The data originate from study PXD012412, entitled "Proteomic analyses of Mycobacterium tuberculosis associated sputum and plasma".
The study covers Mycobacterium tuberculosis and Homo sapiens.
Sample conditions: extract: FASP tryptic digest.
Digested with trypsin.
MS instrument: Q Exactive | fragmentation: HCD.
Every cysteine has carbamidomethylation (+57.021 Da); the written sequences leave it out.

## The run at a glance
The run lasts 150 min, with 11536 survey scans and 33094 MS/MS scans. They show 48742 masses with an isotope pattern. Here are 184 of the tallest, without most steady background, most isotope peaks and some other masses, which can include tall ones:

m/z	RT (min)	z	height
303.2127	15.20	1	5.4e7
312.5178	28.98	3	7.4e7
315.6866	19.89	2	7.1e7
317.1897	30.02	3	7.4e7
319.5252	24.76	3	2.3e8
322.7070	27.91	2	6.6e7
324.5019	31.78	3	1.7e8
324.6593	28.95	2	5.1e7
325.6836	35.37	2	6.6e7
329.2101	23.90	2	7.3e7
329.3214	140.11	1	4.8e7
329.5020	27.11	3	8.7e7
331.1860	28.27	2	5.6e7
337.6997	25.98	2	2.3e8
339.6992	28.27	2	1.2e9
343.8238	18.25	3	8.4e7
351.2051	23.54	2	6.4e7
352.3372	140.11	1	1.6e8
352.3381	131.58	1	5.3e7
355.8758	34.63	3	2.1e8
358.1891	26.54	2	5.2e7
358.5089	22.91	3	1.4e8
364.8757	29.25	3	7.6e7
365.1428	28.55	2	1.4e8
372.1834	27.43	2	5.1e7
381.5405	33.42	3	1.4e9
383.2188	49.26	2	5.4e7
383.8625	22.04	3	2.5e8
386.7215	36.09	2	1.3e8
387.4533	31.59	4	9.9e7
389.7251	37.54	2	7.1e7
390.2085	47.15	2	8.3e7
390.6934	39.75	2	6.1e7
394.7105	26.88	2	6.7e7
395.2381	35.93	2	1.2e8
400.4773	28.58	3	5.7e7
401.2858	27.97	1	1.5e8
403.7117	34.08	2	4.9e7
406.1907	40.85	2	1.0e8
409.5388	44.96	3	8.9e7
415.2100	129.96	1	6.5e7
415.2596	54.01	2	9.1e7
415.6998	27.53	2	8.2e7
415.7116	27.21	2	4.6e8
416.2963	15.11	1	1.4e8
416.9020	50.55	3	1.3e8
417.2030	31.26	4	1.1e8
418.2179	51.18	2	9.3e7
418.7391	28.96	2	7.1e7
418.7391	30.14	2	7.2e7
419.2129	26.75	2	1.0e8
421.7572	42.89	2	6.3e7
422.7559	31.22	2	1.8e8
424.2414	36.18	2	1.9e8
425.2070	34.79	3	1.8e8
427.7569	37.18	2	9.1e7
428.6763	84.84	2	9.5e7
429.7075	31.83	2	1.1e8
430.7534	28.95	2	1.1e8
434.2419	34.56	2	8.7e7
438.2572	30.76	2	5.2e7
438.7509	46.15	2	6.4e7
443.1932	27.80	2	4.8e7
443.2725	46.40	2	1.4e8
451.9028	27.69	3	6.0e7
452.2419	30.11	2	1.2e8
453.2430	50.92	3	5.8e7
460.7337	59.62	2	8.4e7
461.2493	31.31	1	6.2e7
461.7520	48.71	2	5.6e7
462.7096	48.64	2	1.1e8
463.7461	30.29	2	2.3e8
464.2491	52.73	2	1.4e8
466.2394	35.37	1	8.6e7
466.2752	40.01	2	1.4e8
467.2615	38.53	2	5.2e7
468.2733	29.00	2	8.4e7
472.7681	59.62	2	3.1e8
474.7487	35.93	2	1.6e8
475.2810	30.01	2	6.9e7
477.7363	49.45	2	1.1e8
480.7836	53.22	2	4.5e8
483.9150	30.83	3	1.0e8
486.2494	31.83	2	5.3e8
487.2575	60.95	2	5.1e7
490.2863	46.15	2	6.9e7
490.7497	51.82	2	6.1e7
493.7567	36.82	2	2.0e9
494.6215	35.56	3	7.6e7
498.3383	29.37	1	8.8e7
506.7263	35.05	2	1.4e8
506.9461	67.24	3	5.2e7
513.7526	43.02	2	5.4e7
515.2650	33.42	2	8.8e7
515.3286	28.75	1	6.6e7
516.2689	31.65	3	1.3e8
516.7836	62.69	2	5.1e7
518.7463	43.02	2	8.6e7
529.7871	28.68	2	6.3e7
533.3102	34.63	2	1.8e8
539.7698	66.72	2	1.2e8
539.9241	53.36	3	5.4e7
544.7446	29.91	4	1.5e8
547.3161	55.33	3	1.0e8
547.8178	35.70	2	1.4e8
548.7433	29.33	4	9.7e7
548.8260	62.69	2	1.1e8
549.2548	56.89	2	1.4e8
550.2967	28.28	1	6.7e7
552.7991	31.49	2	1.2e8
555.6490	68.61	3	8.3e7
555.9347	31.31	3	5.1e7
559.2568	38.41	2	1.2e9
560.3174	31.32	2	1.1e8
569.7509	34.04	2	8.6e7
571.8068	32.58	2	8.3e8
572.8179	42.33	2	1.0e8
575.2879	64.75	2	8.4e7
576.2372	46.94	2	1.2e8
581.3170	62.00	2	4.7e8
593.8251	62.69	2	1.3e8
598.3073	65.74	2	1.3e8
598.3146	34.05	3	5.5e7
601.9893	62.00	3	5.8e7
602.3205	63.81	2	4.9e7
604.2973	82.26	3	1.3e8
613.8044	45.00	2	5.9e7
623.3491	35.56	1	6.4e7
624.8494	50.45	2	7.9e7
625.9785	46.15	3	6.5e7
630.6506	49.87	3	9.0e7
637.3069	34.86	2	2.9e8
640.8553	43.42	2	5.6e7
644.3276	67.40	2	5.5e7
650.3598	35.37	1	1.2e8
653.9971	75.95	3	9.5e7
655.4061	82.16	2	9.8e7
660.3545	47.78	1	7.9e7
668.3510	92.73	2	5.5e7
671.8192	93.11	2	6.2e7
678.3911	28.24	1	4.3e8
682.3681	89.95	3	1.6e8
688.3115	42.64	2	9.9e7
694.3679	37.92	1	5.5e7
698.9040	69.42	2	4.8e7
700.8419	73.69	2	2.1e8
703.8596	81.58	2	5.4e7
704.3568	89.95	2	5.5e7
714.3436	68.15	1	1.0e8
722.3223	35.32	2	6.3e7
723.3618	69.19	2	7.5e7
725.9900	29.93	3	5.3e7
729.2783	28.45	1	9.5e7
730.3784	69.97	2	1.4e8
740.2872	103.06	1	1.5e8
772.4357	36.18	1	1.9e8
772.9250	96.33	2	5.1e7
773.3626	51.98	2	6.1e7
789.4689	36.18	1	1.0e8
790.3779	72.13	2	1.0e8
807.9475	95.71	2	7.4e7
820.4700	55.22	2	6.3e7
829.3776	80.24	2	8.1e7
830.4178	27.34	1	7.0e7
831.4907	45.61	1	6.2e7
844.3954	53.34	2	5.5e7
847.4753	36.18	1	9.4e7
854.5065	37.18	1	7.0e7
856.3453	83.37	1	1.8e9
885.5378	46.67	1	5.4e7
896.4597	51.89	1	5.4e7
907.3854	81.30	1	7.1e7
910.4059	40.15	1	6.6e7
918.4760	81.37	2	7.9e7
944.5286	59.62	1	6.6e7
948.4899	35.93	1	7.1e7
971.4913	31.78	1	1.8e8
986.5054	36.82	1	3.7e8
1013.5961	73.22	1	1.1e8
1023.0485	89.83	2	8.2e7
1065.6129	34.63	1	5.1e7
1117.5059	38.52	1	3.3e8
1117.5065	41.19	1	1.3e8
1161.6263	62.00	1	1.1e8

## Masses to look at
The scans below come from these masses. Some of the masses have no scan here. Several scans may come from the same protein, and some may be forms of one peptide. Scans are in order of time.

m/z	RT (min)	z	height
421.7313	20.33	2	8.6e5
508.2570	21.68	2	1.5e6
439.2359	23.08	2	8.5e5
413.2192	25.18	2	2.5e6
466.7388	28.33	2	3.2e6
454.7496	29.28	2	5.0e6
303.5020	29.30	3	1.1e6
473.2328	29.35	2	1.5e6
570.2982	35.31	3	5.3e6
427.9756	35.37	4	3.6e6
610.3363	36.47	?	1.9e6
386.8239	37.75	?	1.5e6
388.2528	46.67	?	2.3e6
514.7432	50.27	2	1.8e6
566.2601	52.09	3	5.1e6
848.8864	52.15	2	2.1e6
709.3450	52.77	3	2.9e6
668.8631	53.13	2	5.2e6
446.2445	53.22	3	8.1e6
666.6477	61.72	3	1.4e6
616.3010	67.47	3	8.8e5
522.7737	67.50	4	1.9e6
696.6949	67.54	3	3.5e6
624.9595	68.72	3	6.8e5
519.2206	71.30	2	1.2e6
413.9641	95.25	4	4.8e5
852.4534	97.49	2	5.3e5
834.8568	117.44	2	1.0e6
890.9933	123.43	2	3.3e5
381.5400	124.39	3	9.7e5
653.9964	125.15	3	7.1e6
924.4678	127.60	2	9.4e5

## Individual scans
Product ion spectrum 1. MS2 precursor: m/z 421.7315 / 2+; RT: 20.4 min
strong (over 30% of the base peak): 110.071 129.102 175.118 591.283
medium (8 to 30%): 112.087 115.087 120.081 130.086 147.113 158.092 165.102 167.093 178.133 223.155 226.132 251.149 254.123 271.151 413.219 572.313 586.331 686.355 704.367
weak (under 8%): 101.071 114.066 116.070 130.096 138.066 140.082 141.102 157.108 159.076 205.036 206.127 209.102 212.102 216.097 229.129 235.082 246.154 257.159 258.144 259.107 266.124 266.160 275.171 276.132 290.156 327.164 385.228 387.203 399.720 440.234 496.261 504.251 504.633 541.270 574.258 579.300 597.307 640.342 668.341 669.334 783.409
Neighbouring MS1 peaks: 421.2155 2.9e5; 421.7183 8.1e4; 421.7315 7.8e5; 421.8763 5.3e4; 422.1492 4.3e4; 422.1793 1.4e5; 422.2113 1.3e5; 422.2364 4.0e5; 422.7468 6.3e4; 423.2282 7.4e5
Potential peptides:
* RNPQTAR, probability 0.98
Annotated peaks:
imm Q 101.07
imm R-NH3 112.09
y1-H2O 157.11
y1-NH3 158.09
y1 175.12
y2-NH3 229.13
y2 246.15
b2-NH3 254.12
b2 271.15
b5-H2O++ 290.16
internal PQT 327.16
p-NH3++ 413.22
b4 496.26
y5 572.31
b5-H2O 579.30
b5 597.31
b6 668.34
y6-NH3 669.33
y6 686.36

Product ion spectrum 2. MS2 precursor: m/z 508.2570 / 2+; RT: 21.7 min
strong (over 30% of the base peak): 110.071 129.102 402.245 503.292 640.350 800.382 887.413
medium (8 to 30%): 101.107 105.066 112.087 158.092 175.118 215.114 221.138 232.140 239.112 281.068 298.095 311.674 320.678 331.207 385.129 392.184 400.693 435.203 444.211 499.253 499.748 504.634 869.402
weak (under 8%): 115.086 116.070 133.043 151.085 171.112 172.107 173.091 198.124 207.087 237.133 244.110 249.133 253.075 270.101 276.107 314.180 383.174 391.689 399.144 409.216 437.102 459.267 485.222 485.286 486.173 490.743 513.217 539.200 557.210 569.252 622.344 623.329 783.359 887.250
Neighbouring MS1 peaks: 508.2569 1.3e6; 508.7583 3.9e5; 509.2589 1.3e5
Potential peptides:
* KSCHTAVGR, probability 0.95
Annotated peaks:
a1 101.11
imm H 110.07
imm R-NH3 112.09
imm C(cam) 133.04
y1-NH3 158.09
internal AV 171.11
internal TA 173.09
y1 175.12
b2-H2O 198.12
y2-NH3 215.11
y2 232.14
internal HT 239.11
internal CH-CO 270.10
internal CH 298.10
y6-H2O++ 311.67
y3-NH3 314.18
y6++ 320.68
y3 331.21
internal SCH 385.13
y7-H2O++ 391.69
y7-NH3++ 392.18
internal CHT 399.14
y7++ 400.69
y4 402.25
internal HTAV 409.22
y8-H2O++ 435.20
y8++ 444.21
y5-H2O 485.29
internal SCHT 486.17
p-H2O++ 499.25
p-NH3++ 499.75
y5 503.29
b4 513.22
y6-H2O 622.34
y6-NH3 623.33
y6 640.35
y7-NH3 783.36
y7 800.38
y8-H2O 869.40
y8 887.41

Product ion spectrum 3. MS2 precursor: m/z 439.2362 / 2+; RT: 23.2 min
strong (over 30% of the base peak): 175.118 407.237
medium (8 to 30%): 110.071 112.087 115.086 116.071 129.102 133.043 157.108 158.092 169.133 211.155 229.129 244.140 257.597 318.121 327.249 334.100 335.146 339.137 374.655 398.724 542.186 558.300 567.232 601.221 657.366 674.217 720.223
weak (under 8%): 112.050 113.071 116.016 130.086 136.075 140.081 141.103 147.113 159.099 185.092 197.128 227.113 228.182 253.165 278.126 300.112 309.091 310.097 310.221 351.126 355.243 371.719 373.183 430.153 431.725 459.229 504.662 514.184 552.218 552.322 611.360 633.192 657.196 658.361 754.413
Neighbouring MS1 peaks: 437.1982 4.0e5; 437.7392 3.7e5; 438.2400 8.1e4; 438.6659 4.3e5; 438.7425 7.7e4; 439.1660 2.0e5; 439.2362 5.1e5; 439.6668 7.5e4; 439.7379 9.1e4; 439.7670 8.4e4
Potential peptides:
* RVVM(+15.99)NSR, probability 0.40
Annotated peaks:
imm R-NH3 112.09
y1-H2O 157.11
y1-NH3 158.09
y1 175.12
a2 228.18
y2-H2O 244.14
a3 327.25
b3 355.24
p-CH4SO++ 407.24
y4-CH4SO 459.23
b5-CH4SO 552.32
y5-CH4SO 558.30
y6-CH4SO 657.37

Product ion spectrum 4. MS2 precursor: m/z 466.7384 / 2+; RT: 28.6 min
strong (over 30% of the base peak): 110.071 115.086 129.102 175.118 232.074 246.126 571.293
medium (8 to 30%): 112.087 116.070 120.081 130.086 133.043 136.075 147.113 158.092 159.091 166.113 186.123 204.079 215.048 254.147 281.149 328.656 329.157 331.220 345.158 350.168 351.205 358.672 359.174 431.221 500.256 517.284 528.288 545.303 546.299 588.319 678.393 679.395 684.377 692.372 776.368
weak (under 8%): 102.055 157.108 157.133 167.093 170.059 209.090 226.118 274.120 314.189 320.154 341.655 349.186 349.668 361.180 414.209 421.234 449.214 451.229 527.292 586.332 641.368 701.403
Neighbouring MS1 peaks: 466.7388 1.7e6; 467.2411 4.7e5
Potential peptides:
* ACIAGERR, probability 0.99
Annotated peaks:
imm E 102.06
imm R-NH3 112.09
imm C(cam) 133.04
y1-H2O 157.11
y1-NH3 158.09
y1 175.12
a2 204.08
b2 232.07
y2-NH3 314.19
y2 331.22
b3 345.16
y6++ 351.21
internal AGER 414.21
y7++ 431.22
y4-NH3 500.26
y4 517.28
y5-NH3 571.29
y5 588.32
y6-NH3 684.38
y6 701.40

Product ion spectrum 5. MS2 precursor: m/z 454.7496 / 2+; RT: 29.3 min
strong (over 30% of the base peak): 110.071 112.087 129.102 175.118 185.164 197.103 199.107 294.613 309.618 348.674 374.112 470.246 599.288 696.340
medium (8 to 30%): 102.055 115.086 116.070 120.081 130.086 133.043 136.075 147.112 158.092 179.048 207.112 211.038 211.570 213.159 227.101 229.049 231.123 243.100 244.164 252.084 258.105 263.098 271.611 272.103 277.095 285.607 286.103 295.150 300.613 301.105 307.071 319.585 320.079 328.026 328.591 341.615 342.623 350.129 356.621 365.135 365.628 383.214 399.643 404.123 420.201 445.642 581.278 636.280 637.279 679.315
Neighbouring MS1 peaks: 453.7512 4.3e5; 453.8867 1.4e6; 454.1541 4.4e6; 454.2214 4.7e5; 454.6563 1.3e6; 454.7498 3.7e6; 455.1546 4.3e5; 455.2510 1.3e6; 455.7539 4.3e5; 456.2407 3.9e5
Potential peptides:
* VLPESAHR, probability 0.99
Annotated peaks:
imm E 102.06
imm H 110.07
imm R-NH3 112.09
y1-NH3 158.09
y1 175.12
a2 185.16
internal PE-CO 199.11
b2 213.16
internal PE 227.10
y2-NH3 295.15
y6++ 348.67
y3 383.21
y4 470.25
y5-H2O 581.28
y5 599.29
y6-NH3 679.32
y6 696.34

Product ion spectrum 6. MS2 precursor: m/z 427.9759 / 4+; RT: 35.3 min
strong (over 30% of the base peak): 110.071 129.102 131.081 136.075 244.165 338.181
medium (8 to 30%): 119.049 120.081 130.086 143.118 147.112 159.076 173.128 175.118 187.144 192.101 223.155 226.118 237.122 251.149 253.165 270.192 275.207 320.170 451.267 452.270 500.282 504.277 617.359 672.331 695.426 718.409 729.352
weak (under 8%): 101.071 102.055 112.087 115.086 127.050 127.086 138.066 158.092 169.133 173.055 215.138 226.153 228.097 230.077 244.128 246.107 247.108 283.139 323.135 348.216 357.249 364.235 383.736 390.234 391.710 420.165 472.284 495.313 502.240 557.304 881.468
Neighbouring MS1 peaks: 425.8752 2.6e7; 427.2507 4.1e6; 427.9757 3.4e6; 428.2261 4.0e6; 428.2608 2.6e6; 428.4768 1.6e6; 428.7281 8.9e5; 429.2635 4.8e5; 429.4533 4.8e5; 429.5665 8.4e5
Potential peptides:
* LRTEGDGVYTLNDKK, probability 0.99
Annotated peaks:
imm E 102.06
imm R-NH3 112.09
b2-NH3++ 127.09
y1-H2O 129.10
y1-NH3 130.09
imm Y 136.08
y1 147.11
internal GDG 230.08
y4-NH3++ 244.13
b2-NH3 253.17
b2 270.19
y2 275.21
y3 390.23
a4 472.28
b4 500.28
y4 504.28
b5 557.30
y5 617.36
b6 672.33
y6 718.41
b7 729.35
y7 881.47

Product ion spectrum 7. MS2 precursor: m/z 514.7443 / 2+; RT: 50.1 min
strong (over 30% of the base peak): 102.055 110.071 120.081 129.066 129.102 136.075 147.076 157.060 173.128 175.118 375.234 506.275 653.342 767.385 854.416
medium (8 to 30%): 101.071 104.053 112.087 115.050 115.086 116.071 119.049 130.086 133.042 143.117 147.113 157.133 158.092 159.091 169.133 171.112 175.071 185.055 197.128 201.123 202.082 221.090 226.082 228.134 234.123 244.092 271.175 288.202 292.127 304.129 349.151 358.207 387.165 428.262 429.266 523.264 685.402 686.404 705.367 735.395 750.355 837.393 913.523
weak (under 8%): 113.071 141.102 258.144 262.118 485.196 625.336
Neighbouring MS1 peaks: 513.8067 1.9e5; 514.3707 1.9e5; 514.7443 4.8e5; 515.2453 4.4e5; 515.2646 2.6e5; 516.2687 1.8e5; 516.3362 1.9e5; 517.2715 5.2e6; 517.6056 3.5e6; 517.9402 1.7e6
Potential peptides:
* SSSNFMSIR, probability 0.99
Annotated peaks:
imm M 104.05
imm R-NH3 112.09
imm F 120.08
a2 147.08
b2-H2O 157.06
y1-NH3 158.09
internal SI-CO 173.13
b2 175.07
y1 175.12
internal SI 201.12
internal SN 202.08
internal NF-CO 234.12
b3-H2O 244.09
internal NF 262.12
y2-NH3 271.18
y2 288.20
internal SNF 349.15
y3-NH3 358.21
y3 375.23
y4 506.28
y5 653.34
y6-NH3 750.36
y6 767.39
y7-NH3 837.39
y7 854.42

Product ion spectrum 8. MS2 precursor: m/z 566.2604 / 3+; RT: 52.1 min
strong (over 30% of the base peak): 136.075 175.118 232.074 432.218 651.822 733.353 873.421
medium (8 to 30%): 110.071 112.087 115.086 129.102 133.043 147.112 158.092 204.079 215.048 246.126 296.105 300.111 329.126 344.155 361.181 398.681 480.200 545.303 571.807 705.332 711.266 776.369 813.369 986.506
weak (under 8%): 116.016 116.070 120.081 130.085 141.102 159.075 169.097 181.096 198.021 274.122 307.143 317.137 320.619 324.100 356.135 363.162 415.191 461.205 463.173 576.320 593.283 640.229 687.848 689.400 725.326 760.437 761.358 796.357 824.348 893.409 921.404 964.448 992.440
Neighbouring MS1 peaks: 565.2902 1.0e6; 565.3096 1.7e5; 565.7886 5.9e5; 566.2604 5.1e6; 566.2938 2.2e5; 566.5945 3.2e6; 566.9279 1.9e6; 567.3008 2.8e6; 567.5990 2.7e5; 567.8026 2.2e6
Potential peptides:
* ACYCRIPACIAGER, probability 0.99
Annotated peaks:
imm R-NH3 112.09
imm C(cam) 133.04
imm Y 136.08
internal PA-CO 141.10
y1-NH3 158.09
internal PA 169.10
y1 175.12
y3++ 181.10
a2 204.08
b2 232.07
internal CI-CO 246.13
internal CI 274.12
internal CY-CO 296.11
internal CR 317.14
internal CY 324.10
internal PAC 329.13
y3-NH3 344.16
b5++ 356.14
y3 361.18
y4-NH3 415.19
y4 432.22
b7++ 461.21
internal YCR 480.20
y5 545.30
y10++ 571.81
internal YCRI 593.28
internal CYCR 640.23
y11++ 651.82
y6 705.33
b5 711.27
y12++ 733.35
y7 776.37
a6 796.36
y13++ 813.37
b6 824.35
y8 873.42
a7 893.41
b7 921.40
a8 964.45
y9 986.51
b8 992.44

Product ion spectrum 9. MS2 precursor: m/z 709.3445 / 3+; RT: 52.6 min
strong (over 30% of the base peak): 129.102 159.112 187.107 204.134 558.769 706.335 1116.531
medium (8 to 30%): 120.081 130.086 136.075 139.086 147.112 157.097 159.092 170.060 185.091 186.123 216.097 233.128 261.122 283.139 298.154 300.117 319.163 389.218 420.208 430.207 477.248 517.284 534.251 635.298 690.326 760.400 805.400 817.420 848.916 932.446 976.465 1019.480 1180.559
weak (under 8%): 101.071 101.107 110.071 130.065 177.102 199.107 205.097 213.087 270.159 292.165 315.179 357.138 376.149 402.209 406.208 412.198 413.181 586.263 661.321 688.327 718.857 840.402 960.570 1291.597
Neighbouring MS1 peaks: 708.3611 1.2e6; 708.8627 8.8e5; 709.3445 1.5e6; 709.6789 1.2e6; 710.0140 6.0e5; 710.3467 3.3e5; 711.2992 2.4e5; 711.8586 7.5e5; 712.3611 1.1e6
Potential peptides:
* KWDPYKQGFGNVATNTDGK, probability 0.99
Annotated peaks:
imm Q 101.07
a1 101.11
imm F 120.08
y1-H2O 129.10
y1-NH3 130.09
imm Y 136.08
y1 147.11
imm W 159.09
internal GF-CO 177.10
internal DP-CO 185.09
y2-H2O 186.12
y2-NH3 187.11
y2 204.13
internal GF 205.10
internal DP 213.09
internal TN 216.10
internal PY-CO 233.13
internal PY 261.12
internal YK 292.17
b2-NH3 298.15
b2 315.18
y3 319.16
internal DPY 376.15
internal PYK 389.22
a3 402.21
b3-H2O 412.20
b3-NH3 413.18
y4 420.21
b3 430.21
internal YKQG 477.25
y5 534.25
y6 635.30
b11++ 661.32
y7-H2O 688.33
b5 690.33
y7 706.34
y14++ 718.86
y8 805.40
y16-NH3++ 840.40
y16++ 848.92
y10 976.47
y12 1180.56
y13-NH3 1291.60

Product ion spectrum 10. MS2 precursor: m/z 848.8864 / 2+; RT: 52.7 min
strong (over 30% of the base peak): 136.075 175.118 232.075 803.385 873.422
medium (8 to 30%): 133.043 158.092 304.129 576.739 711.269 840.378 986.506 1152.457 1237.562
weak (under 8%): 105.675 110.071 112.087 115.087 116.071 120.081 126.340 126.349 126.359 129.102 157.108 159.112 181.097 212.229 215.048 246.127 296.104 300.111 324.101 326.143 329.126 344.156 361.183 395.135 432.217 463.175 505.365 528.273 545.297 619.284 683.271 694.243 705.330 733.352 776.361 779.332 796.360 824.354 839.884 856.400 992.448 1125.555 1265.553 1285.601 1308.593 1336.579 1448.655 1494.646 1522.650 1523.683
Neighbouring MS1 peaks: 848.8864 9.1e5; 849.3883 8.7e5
The same neutral mass as scan 8, in a different charge state. Shared peaks include scan 8's y3, y4, y5, y6, y7, y8, y9 and y12++.
Potential peptides:
* ACYCRIPACIAGER, probability 0.99
Annotated peaks:
imm R-NH3 112.09
imm C(cam) 133.04
imm Y 136.08
y1-H2O 157.11
y1-NH3 158.09
y1 175.12
b2 232.08
internal CY-CO 296.10
internal CY 324.10
internal PAC 329.13
y3-NH3 344.16
y3 361.18
b3 395.14
y4 432.22
y5-NH3 528.27
y5 545.30
b9++ 576.74
a5 683.27
b5-NH3 694.24
y6 705.33
b5 711.27
y12++ 733.35
y7 776.36
a6 796.36
b6 824.35
p-H2O++ 839.88
p-NH3++ 840.38
y8-NH3 856.40
y8 873.42
y9 986.51
b8 992.45
b9 1152.46
a10 1237.56
b10 1265.55
y11-NH3 1285.60
a11 1308.59
b11 1336.58
y12-NH3 1448.66
b13 1522.65

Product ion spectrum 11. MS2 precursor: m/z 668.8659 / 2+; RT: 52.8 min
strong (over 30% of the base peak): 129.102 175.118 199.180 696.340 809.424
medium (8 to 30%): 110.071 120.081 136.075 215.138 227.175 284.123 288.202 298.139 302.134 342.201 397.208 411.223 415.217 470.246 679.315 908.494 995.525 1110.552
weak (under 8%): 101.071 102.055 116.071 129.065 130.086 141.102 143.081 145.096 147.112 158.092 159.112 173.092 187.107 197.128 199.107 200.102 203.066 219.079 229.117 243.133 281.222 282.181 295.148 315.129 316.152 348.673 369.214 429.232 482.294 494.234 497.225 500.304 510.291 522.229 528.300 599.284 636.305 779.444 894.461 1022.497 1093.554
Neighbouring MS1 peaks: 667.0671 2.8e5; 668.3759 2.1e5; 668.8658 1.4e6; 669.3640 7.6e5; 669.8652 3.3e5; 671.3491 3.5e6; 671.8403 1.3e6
Relative to scan 5, this peptide measures about 428.23 Da heavier. The peaks in common include that scan's y1, y4, y5, y6 and y6++.
Potential peptides:
* LLDSVLPESAHR, probability 0.90
Annotated peaks:
imm E 102.06
imm H 110.07
y1-NH3 158.09
internal SV-CO 159.11
y1 175.12
internal SV 187.11
a2 199.18
internal DS 203.07
b2 227.18
internal LD 229.12
internal DSV-H2O 284.12
y2-NH3 295.15
internal LDS-H2O 298.14
internal DSV 302.13
internal LDS 316.15
b3 342.20
y6++ 348.67
b4-H2O 411.22
internal LDSV 415.22
b4 429.23
y4 470.25
a5 500.30
b5-H2O 510.29
internal PESAH 522.23
b5 528.30
y5 599.28
y6-NH3 679.32
y6 696.34
y7 809.42
y8 908.49
y9 995.53
y10 1110.55

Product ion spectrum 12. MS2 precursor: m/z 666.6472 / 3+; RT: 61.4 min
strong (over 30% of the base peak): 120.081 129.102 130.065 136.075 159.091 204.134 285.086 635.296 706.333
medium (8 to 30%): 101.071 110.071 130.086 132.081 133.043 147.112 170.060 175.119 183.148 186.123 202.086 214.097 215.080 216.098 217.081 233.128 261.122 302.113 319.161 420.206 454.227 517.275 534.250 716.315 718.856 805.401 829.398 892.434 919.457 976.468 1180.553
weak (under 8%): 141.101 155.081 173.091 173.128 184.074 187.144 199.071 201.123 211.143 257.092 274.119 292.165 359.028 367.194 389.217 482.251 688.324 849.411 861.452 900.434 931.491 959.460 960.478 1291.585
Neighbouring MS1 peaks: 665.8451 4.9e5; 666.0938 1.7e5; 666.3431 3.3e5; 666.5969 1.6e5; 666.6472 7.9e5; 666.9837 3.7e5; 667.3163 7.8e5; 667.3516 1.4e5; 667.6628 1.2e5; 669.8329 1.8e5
Compared with scan 9, the neutral mass is about 128.09 Da lighter. The peaks in common include scan 9's y4, y5, y6, y7, y8, y10, y12 and y14++. Shifted by that mass: that scan's b3 to 302.11 (b2 here).
Potential peptides:
* WDPYKQGFGNVATNTDGK, probability 0.99
Annotated peaks:
imm Q 101.07
imm F 120.08
y1-H2O 129.10
y1-NH3 130.09
imm Y 136.08
y1 147.11
internal AT-H2O 155.08
imm W 159.09
internal AT 173.09
y2-H2O 186.12
internal TD-H2O 199.07
y2 204.13
internal TN 216.10
internal TD 217.08
internal PY-CO 233.13
internal PY 261.12
a2 274.12
internal YK 292.17
b2 302.11
y3 319.16
internal PYK 389.22
y4 420.21
internal PYKQ 517.28
y5 534.25
y6 635.30
y7-H2O 688.32
y7 706.33
y14++ 718.86
y8 805.40
y10 976.47
y12 1180.55
y13-NH3 1291.59

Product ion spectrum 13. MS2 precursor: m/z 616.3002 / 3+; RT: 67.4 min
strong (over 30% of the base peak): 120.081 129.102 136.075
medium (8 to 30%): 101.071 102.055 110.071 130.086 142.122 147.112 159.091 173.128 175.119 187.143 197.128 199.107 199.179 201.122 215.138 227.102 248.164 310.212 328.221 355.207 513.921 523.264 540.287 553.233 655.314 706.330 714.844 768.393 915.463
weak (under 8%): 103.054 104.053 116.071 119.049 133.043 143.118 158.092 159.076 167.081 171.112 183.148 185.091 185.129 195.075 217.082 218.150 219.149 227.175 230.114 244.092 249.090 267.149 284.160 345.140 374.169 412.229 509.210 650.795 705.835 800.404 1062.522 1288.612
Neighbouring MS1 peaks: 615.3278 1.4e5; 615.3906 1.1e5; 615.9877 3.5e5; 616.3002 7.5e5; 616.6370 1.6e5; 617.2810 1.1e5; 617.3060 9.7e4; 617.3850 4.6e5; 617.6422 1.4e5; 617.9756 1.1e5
Potential peptides:
* LTQDTPEFFIDQGHAK, probability 0.99
Annotated peaks:
imm Q 101.07
imm E 102.06
imm H 110.07
imm F 120.08
y1-H2O 129.10
y1-NH3 130.09
y1 147.11
internal TP-CO 171.11
a2 187.14
b2-H2O 197.13
internal TP 199.11
y2-NH3 201.12
b2 215.14
internal DT 217.08
y2 218.15
internal PE 227.10
internal TQ 230.11
internal QD 244.09
internal TQD 345.14
y3 355.21
internal PEF 374.17
y4 412.23
y5-NH3 523.26
y5 540.29
y6 655.31
y7 768.39
y8 915.46
y9 1062.52
y11 1288.61

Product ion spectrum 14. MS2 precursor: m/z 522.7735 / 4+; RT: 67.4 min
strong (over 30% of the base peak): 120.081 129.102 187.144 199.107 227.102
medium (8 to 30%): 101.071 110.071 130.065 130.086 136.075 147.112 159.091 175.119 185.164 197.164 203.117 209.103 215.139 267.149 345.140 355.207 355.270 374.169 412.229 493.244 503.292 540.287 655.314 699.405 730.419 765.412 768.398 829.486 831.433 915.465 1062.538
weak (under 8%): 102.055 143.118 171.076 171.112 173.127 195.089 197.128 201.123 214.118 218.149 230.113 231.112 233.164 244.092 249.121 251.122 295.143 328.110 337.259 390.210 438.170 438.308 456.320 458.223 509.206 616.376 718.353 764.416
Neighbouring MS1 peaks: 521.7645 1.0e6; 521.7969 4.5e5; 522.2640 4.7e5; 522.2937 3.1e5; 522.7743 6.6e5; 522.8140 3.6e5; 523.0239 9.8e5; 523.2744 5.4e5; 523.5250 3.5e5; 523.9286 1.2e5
Against scan 13, the neutral mass is about 241.19 Da heavier. Shared peaks include scan 13's y2, y3, y4, y5, y6, y7, y8 and y9. Moved by the same mass: scan 13's b2 to 456.32 (b4 here).
Potential peptides:
* KILTQDTPEFFIDQGHAK, probability 0.99
Annotated peaks:
imm Q 101.07
imm E 102.06
imm H 110.07
imm F 120.08
y1-H2O 129.10
y1-NH3 130.09
y1 147.11
y2-NH3 201.12
y2 218.15
b3-H2O 337.26
internal TQD 345.14
y3 355.21
b3 355.27
internal PEF 374.17
y4 412.23
internal DQGH 438.17
b4-H2O 438.31
b4 456.32
internal LTQD 458.22
y5 540.29
y6 655.31
b6 699.41
y7 768.40
y8 915.47
y9 1062.54

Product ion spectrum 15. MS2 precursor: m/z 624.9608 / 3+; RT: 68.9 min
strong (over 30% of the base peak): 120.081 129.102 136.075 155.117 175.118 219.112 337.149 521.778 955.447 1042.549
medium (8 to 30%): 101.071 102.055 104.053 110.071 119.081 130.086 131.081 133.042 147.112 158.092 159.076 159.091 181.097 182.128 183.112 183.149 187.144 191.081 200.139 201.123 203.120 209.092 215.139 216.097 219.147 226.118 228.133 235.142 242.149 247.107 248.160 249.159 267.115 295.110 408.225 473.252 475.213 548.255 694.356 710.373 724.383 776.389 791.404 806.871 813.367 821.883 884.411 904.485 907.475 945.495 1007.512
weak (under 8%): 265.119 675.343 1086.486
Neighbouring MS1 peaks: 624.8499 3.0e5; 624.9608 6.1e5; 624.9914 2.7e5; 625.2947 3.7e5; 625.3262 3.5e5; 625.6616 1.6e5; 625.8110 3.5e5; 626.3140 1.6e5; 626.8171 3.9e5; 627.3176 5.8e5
Potential peptides: no reliable match

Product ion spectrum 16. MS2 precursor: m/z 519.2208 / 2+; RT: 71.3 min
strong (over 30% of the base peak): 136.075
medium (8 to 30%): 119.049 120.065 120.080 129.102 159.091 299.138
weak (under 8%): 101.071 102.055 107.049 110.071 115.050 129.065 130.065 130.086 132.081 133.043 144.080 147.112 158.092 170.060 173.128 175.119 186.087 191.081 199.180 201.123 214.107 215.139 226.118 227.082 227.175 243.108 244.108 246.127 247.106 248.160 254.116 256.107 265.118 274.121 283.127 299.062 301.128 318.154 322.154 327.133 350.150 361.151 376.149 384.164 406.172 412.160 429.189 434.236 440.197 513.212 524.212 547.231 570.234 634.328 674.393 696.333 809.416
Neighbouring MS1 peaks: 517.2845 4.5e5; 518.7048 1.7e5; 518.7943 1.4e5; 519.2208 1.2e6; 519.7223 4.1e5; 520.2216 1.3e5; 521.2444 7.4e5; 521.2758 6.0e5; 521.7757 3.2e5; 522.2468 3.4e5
Potential peptides:
* YYWGGQYT, probability 0.65
Annotated peaks:
imm Q 101.07
y1-H2O 102.06
internal GG 115.05
y1 120.07
imm Y 136.08
internal GQ-CO 158.09
imm W 159.09
internal GQ 186.09
internal GGQ 243.11
internal WG 244.11
y2-H2O 265.12
y2 283.13
a2 299.14
internal WGG 301.13
internal YW-CO 322.15
b2 327.13
internal YW 350.15
internal GGQY 406.17
internal WGGQ 429.19
b3 513.21
b4 570.23

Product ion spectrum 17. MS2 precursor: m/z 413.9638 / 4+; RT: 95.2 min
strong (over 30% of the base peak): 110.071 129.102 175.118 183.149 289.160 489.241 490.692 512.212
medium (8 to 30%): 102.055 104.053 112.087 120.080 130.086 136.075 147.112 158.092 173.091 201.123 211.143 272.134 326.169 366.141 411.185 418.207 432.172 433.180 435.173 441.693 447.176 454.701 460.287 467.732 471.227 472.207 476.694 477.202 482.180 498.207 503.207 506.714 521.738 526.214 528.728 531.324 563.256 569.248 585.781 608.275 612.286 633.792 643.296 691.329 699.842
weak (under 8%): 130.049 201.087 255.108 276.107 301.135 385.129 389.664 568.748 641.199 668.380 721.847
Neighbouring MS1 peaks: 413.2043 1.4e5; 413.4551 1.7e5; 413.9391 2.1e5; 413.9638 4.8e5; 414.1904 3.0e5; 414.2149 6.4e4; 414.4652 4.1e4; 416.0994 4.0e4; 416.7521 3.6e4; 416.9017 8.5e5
Potential peptides: no peptide assigned

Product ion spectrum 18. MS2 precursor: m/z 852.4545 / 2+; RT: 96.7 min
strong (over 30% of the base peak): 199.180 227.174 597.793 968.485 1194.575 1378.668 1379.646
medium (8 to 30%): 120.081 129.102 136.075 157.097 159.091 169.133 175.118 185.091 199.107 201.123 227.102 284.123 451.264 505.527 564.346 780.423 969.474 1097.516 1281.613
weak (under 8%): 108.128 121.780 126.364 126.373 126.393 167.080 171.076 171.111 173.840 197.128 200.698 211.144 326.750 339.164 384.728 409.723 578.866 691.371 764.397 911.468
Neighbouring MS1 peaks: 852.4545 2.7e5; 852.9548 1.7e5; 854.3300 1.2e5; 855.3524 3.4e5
Potential peptides:
* LLVPSPEGMSEIYLR, probability 0.99
Annotated peaks:
imm Y 136.08
internal PS-CO 157.10
internal PS-H2O 167.08
internal VP-CO 169.13
y1 175.12
internal PS 185.09
internal VP 197.13
internal PE-CO 199.11
a2 199.18
internal PE 227.10
b2 227.17
internal PEG 284.12
y3 451.26
y4 564.35
y10++ 597.79
y6 780.42
y7 911.47
y8 968.49
y9 1097.52
y10 1194.58
y11 1281.61
y12 1378.67

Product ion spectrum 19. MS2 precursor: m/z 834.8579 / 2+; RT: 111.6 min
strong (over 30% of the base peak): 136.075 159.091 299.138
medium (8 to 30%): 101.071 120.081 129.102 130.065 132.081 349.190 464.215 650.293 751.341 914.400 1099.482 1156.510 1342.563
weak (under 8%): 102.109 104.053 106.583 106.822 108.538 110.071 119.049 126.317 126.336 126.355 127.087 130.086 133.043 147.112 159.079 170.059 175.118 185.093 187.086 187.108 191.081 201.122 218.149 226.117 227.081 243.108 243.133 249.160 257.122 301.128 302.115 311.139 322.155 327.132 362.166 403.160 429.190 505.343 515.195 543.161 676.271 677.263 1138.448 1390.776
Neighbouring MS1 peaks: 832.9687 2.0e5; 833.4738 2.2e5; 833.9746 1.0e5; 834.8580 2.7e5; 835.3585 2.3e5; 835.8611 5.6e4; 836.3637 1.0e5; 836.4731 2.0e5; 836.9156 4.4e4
Potential peptides:
* YYWGGQYTWDMAK, probability 0.99
Annotated peaks:
imm Q 101.07
imm M 104.05
y1-H2O 129.10
y1-NH3 130.09
imm Y 136.08
y1 147.11
imm W 159.09
y2-NH3 201.12
y2 218.15
internal GGQ 243.11
a2 299.14
internal WGG 301.13
b2 327.13
y3 349.19
internal TWD 403.16
y4 464.22
y5 650.29
y6 751.34
y7 914.40
y9 1099.48
y10 1156.51

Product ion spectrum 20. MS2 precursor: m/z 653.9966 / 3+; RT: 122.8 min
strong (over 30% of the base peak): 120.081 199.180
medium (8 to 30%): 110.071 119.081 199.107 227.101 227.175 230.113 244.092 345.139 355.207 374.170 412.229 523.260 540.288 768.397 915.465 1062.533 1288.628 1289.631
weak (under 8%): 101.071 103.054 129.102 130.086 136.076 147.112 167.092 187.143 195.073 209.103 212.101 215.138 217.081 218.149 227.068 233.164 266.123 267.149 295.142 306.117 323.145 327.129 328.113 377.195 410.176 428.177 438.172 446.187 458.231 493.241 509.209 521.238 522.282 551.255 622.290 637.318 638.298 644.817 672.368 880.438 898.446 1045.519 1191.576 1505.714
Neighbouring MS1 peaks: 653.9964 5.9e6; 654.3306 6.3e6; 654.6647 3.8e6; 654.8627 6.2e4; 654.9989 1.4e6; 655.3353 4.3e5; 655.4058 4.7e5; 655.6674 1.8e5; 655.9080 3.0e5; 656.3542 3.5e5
Relative to scan 13, this peptide measures about 113.09 Da heavier. Recurring here: scan 13's y2, y3, y4, y5, y7, y8, y9 and y11.
Potential peptides:
* ILTQDTPEFFIDQGHAK, probability 0.99
Annotated peaks:
imm Q 101.07
imm H 110.07
imm F 120.08
y1-H2O 129.10
y1-NH3 130.09
y1 147.11
internal LT-CO 187.14
internal TP 199.11
a2 199.18
internal HA 209.10
internal TQ-H2O 212.10
internal LT 215.14
internal DT 217.08
y2 218.15
internal PE 227.10
b2 227.18
internal TQ 230.11
internal QD 244.09
internal GHA 266.12
internal FF-CO 267.15
internal FF 295.14
internal QGH 323.15
internal TQD-H2O 327.13
internal TQD 345.14
y3 355.21
internal PEF 374.17
y4 412.23
internal DQGH 438.17
internal TQDT 446.19
internal PEFF 521.24
y5-NH3 523.26
y5 540.29
y11++ 644.82
y7 768.40
b8-H2O 880.44
b8 898.45
y8 915.47
b9 1045.52
y9 1062.53
y10 1191.58
y11 1288.63
y11 isotope 1289.63

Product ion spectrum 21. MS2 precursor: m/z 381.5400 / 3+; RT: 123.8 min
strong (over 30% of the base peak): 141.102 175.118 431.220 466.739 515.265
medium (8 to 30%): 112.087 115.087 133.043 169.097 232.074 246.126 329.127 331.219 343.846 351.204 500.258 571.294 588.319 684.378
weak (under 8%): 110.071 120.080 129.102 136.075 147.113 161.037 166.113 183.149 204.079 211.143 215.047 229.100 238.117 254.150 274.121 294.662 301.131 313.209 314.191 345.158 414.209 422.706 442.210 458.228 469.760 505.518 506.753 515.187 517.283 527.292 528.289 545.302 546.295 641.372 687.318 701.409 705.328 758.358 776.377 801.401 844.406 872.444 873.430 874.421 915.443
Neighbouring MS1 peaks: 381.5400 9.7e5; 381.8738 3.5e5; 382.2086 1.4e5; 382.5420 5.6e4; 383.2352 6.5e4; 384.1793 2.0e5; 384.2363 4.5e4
Relative to scan 4, the neutral mass is about 210.14 Da heavier. Shared peaks include that scan's y1, y2, y4, y5, y6, y6++ and y7++. Shifted by that mass: that scan's b2 to 442.21 (b4 here).
Potential peptides:
* IPACIAGERR, probability 0.99
Annotated peaks:
imm R-NH3 112.09
imm C(cam) 133.04
internal PA-CO 141.10
y2++ 166.11
internal PA 169.10
y1 175.12
a2 183.15
internal AC-CO 204.08
b2 211.14
internal AC 232.07
internal CI-CO 246.13
internal CI 274.12
y5++ 294.66
y2-H2O 313.21
y2-NH3 314.19
internal PAC 329.13
y2 331.22
y9+++ 343.85
internal ACI 345.16
y6++ 351.20
internal AGER 414.21
y7-NH3++ 422.71
y7++ 431.22
b4 442.21
y8-NH3++ 458.23
y8++ 466.74
y4-NH3 500.26
y9-NH3++ 506.75
y9++ 515.27
y4 517.28
y5-NH3 571.29
y5 588.32
y6-NH3 684.38
y6 701.41
y7-NH3 844.41
y8-NH3 915.44

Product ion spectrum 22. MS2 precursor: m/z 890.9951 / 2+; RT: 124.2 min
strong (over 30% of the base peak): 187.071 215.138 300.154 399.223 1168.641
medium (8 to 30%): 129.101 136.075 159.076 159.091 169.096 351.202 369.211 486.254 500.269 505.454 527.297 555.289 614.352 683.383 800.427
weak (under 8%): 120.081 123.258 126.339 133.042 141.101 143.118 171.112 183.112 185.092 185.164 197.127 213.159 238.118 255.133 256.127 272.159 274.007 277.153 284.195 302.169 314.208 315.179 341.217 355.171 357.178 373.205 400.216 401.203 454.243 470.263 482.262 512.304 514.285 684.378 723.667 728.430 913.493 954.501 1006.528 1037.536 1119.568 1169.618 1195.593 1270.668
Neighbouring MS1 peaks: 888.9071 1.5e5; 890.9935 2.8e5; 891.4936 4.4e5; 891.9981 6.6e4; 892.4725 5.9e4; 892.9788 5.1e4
Potential peptides:
* DALVLTPASLWKPSSPV, probability 0.99
Annotated peaks:
internal PA-CO 141.10
a2 159.08
imm W 159.09
internal PA 169.10
internal PS 185.09
internal LV-CO 185.16
b2 187.07
y2-H2O 197.13
internal LV 213.16
y2 215.14
internal PAS-H2O 238.12
internal PAS 256.13
a3 272.16
internal ALV 284.20
b3 300.15
y3 302.17
internal VLT 314.21
internal WK 315.18
internal TPAS 357.18
internal PASL 369.21
b4 399.22
internal KPSS 400.22
y5 486.25
b5 512.30
internal PASLW 555.29
y6 614.35
internal PASLWK 683.38
y7 800.43
y11 1168.64

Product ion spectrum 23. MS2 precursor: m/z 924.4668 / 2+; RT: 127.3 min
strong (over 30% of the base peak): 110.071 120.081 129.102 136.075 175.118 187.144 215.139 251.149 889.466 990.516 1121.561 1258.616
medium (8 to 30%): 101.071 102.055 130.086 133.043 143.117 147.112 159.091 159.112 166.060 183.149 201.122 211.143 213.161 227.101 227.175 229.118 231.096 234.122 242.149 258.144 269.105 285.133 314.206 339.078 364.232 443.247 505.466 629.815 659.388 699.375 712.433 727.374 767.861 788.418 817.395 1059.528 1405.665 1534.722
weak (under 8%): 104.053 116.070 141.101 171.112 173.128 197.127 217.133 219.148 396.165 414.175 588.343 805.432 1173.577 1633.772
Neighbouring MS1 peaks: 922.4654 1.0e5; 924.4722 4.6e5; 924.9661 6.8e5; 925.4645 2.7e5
Potential peptides:
* TIVEFHMTTEAQATIR, probability 0.99
Annotated peaks:
imm Q 101.07
imm E 102.06
imm M 104.05
imm H 110.07
imm F 120.08
y1 175.12
a2 187.14
b2-H2O 197.13
internal VE-CO 201.12
b2 215.14
internal VE 229.12
internal TE 231.10
internal HM 269.11
internal FH 285.13
b3 314.21
internal EFH-H2O 396.17
internal EFH 414.18
b4 443.25
y5 588.34
y11++ 629.82
y6 659.39
a6 699.38
b6 727.37
y13++ 767.86
y7 788.42
y14++ 817.40
y8 889.47
y9 990.52
y10 1121.56
y11 1258.62
y12 1405.67
y13 1534.72
y14 1633.77

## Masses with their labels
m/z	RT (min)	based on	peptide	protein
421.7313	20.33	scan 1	RNPQTAR	PKM
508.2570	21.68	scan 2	KSCHTAVGR	TF
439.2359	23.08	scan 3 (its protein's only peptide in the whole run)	RVVM(+15.99)NSR (only a guess)	CLC (or a close relative), if the peptide is right (rests on one peptide)
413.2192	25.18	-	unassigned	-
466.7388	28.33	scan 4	ACIAGERR	DEFA1 (or a close relative)
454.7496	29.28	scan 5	VLPESAHR	BPIFB1
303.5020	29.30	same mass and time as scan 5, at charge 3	VLPESAHR	BPIFB1
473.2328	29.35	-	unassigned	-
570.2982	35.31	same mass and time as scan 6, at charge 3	LRTEGDGVYTLNDKK	HP (or a close relative)
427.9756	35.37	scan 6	LRTEGDGVYTLNDKK	HP (or a close relative)
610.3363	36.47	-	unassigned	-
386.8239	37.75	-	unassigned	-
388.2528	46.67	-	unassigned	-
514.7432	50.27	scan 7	SSSNFMSIR	DMBT1
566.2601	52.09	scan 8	ACYCRIPACIAGER	DEFA1
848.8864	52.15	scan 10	ACYCRIPACIAGER	DEFA1
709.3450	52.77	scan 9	KWDPYKQGFGNVATNTDGK	FGB
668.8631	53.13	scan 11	LLDSVLPESAHR	BPIFB1
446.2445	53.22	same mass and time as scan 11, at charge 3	LLDSVLPESAHR	BPIFB1
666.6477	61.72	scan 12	WDPYKQGFGNVATNTDGK	FGB
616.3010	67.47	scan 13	LTQDTPEFFIDQGHAK	BPIFB1
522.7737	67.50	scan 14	KILTQDTPEFFIDQGHAK	BPIFB1
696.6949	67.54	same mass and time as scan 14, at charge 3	KILTQDTPEFFIDQGHAK	BPIFB1
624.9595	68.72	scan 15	unassigned	-
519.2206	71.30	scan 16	YYWGGQYT (uncertain)	FGB, if the peptide is right
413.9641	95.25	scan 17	unassigned	-
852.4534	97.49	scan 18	LLVPSPEGMSEIYLR	FERMT3
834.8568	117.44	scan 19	YYWGGQYTWDMAK	FGB
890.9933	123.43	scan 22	DALVLTPASLWKPSSPV	BPIFB1
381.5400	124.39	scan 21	IPACIAGERR	DEFA1 (or a close relative)
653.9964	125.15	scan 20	ILTQDTPEFFIDQGHAK	BPIFB1
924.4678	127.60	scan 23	TIVEFHMTTEAQATIR	BPIFB1

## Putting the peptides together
- Scans 4, 8, 10 and 21: 3 peptides of Neutrophil defensin 1 (DEFA1, P59665). These scans cover residues 65-79 of its 94 residues. 2 of the peptides could also come from a close relative.
- Scans 5, 11, 13, 14, 20, 22 and 23: 7 peptides of BPI fold-containing family B member 1 (BPIFB1, Q8TDL5). These scans cover residues 127-142, 305-316, 339-356 and 466-482 of its 484 residues.
- Scans 9, 12 and 19: 3 peptides of Fibrinogen beta chain (FGB, P02675). These scans cover residues 295-313 and 446-458 of its 491 residues. Scan 16 may belong here too.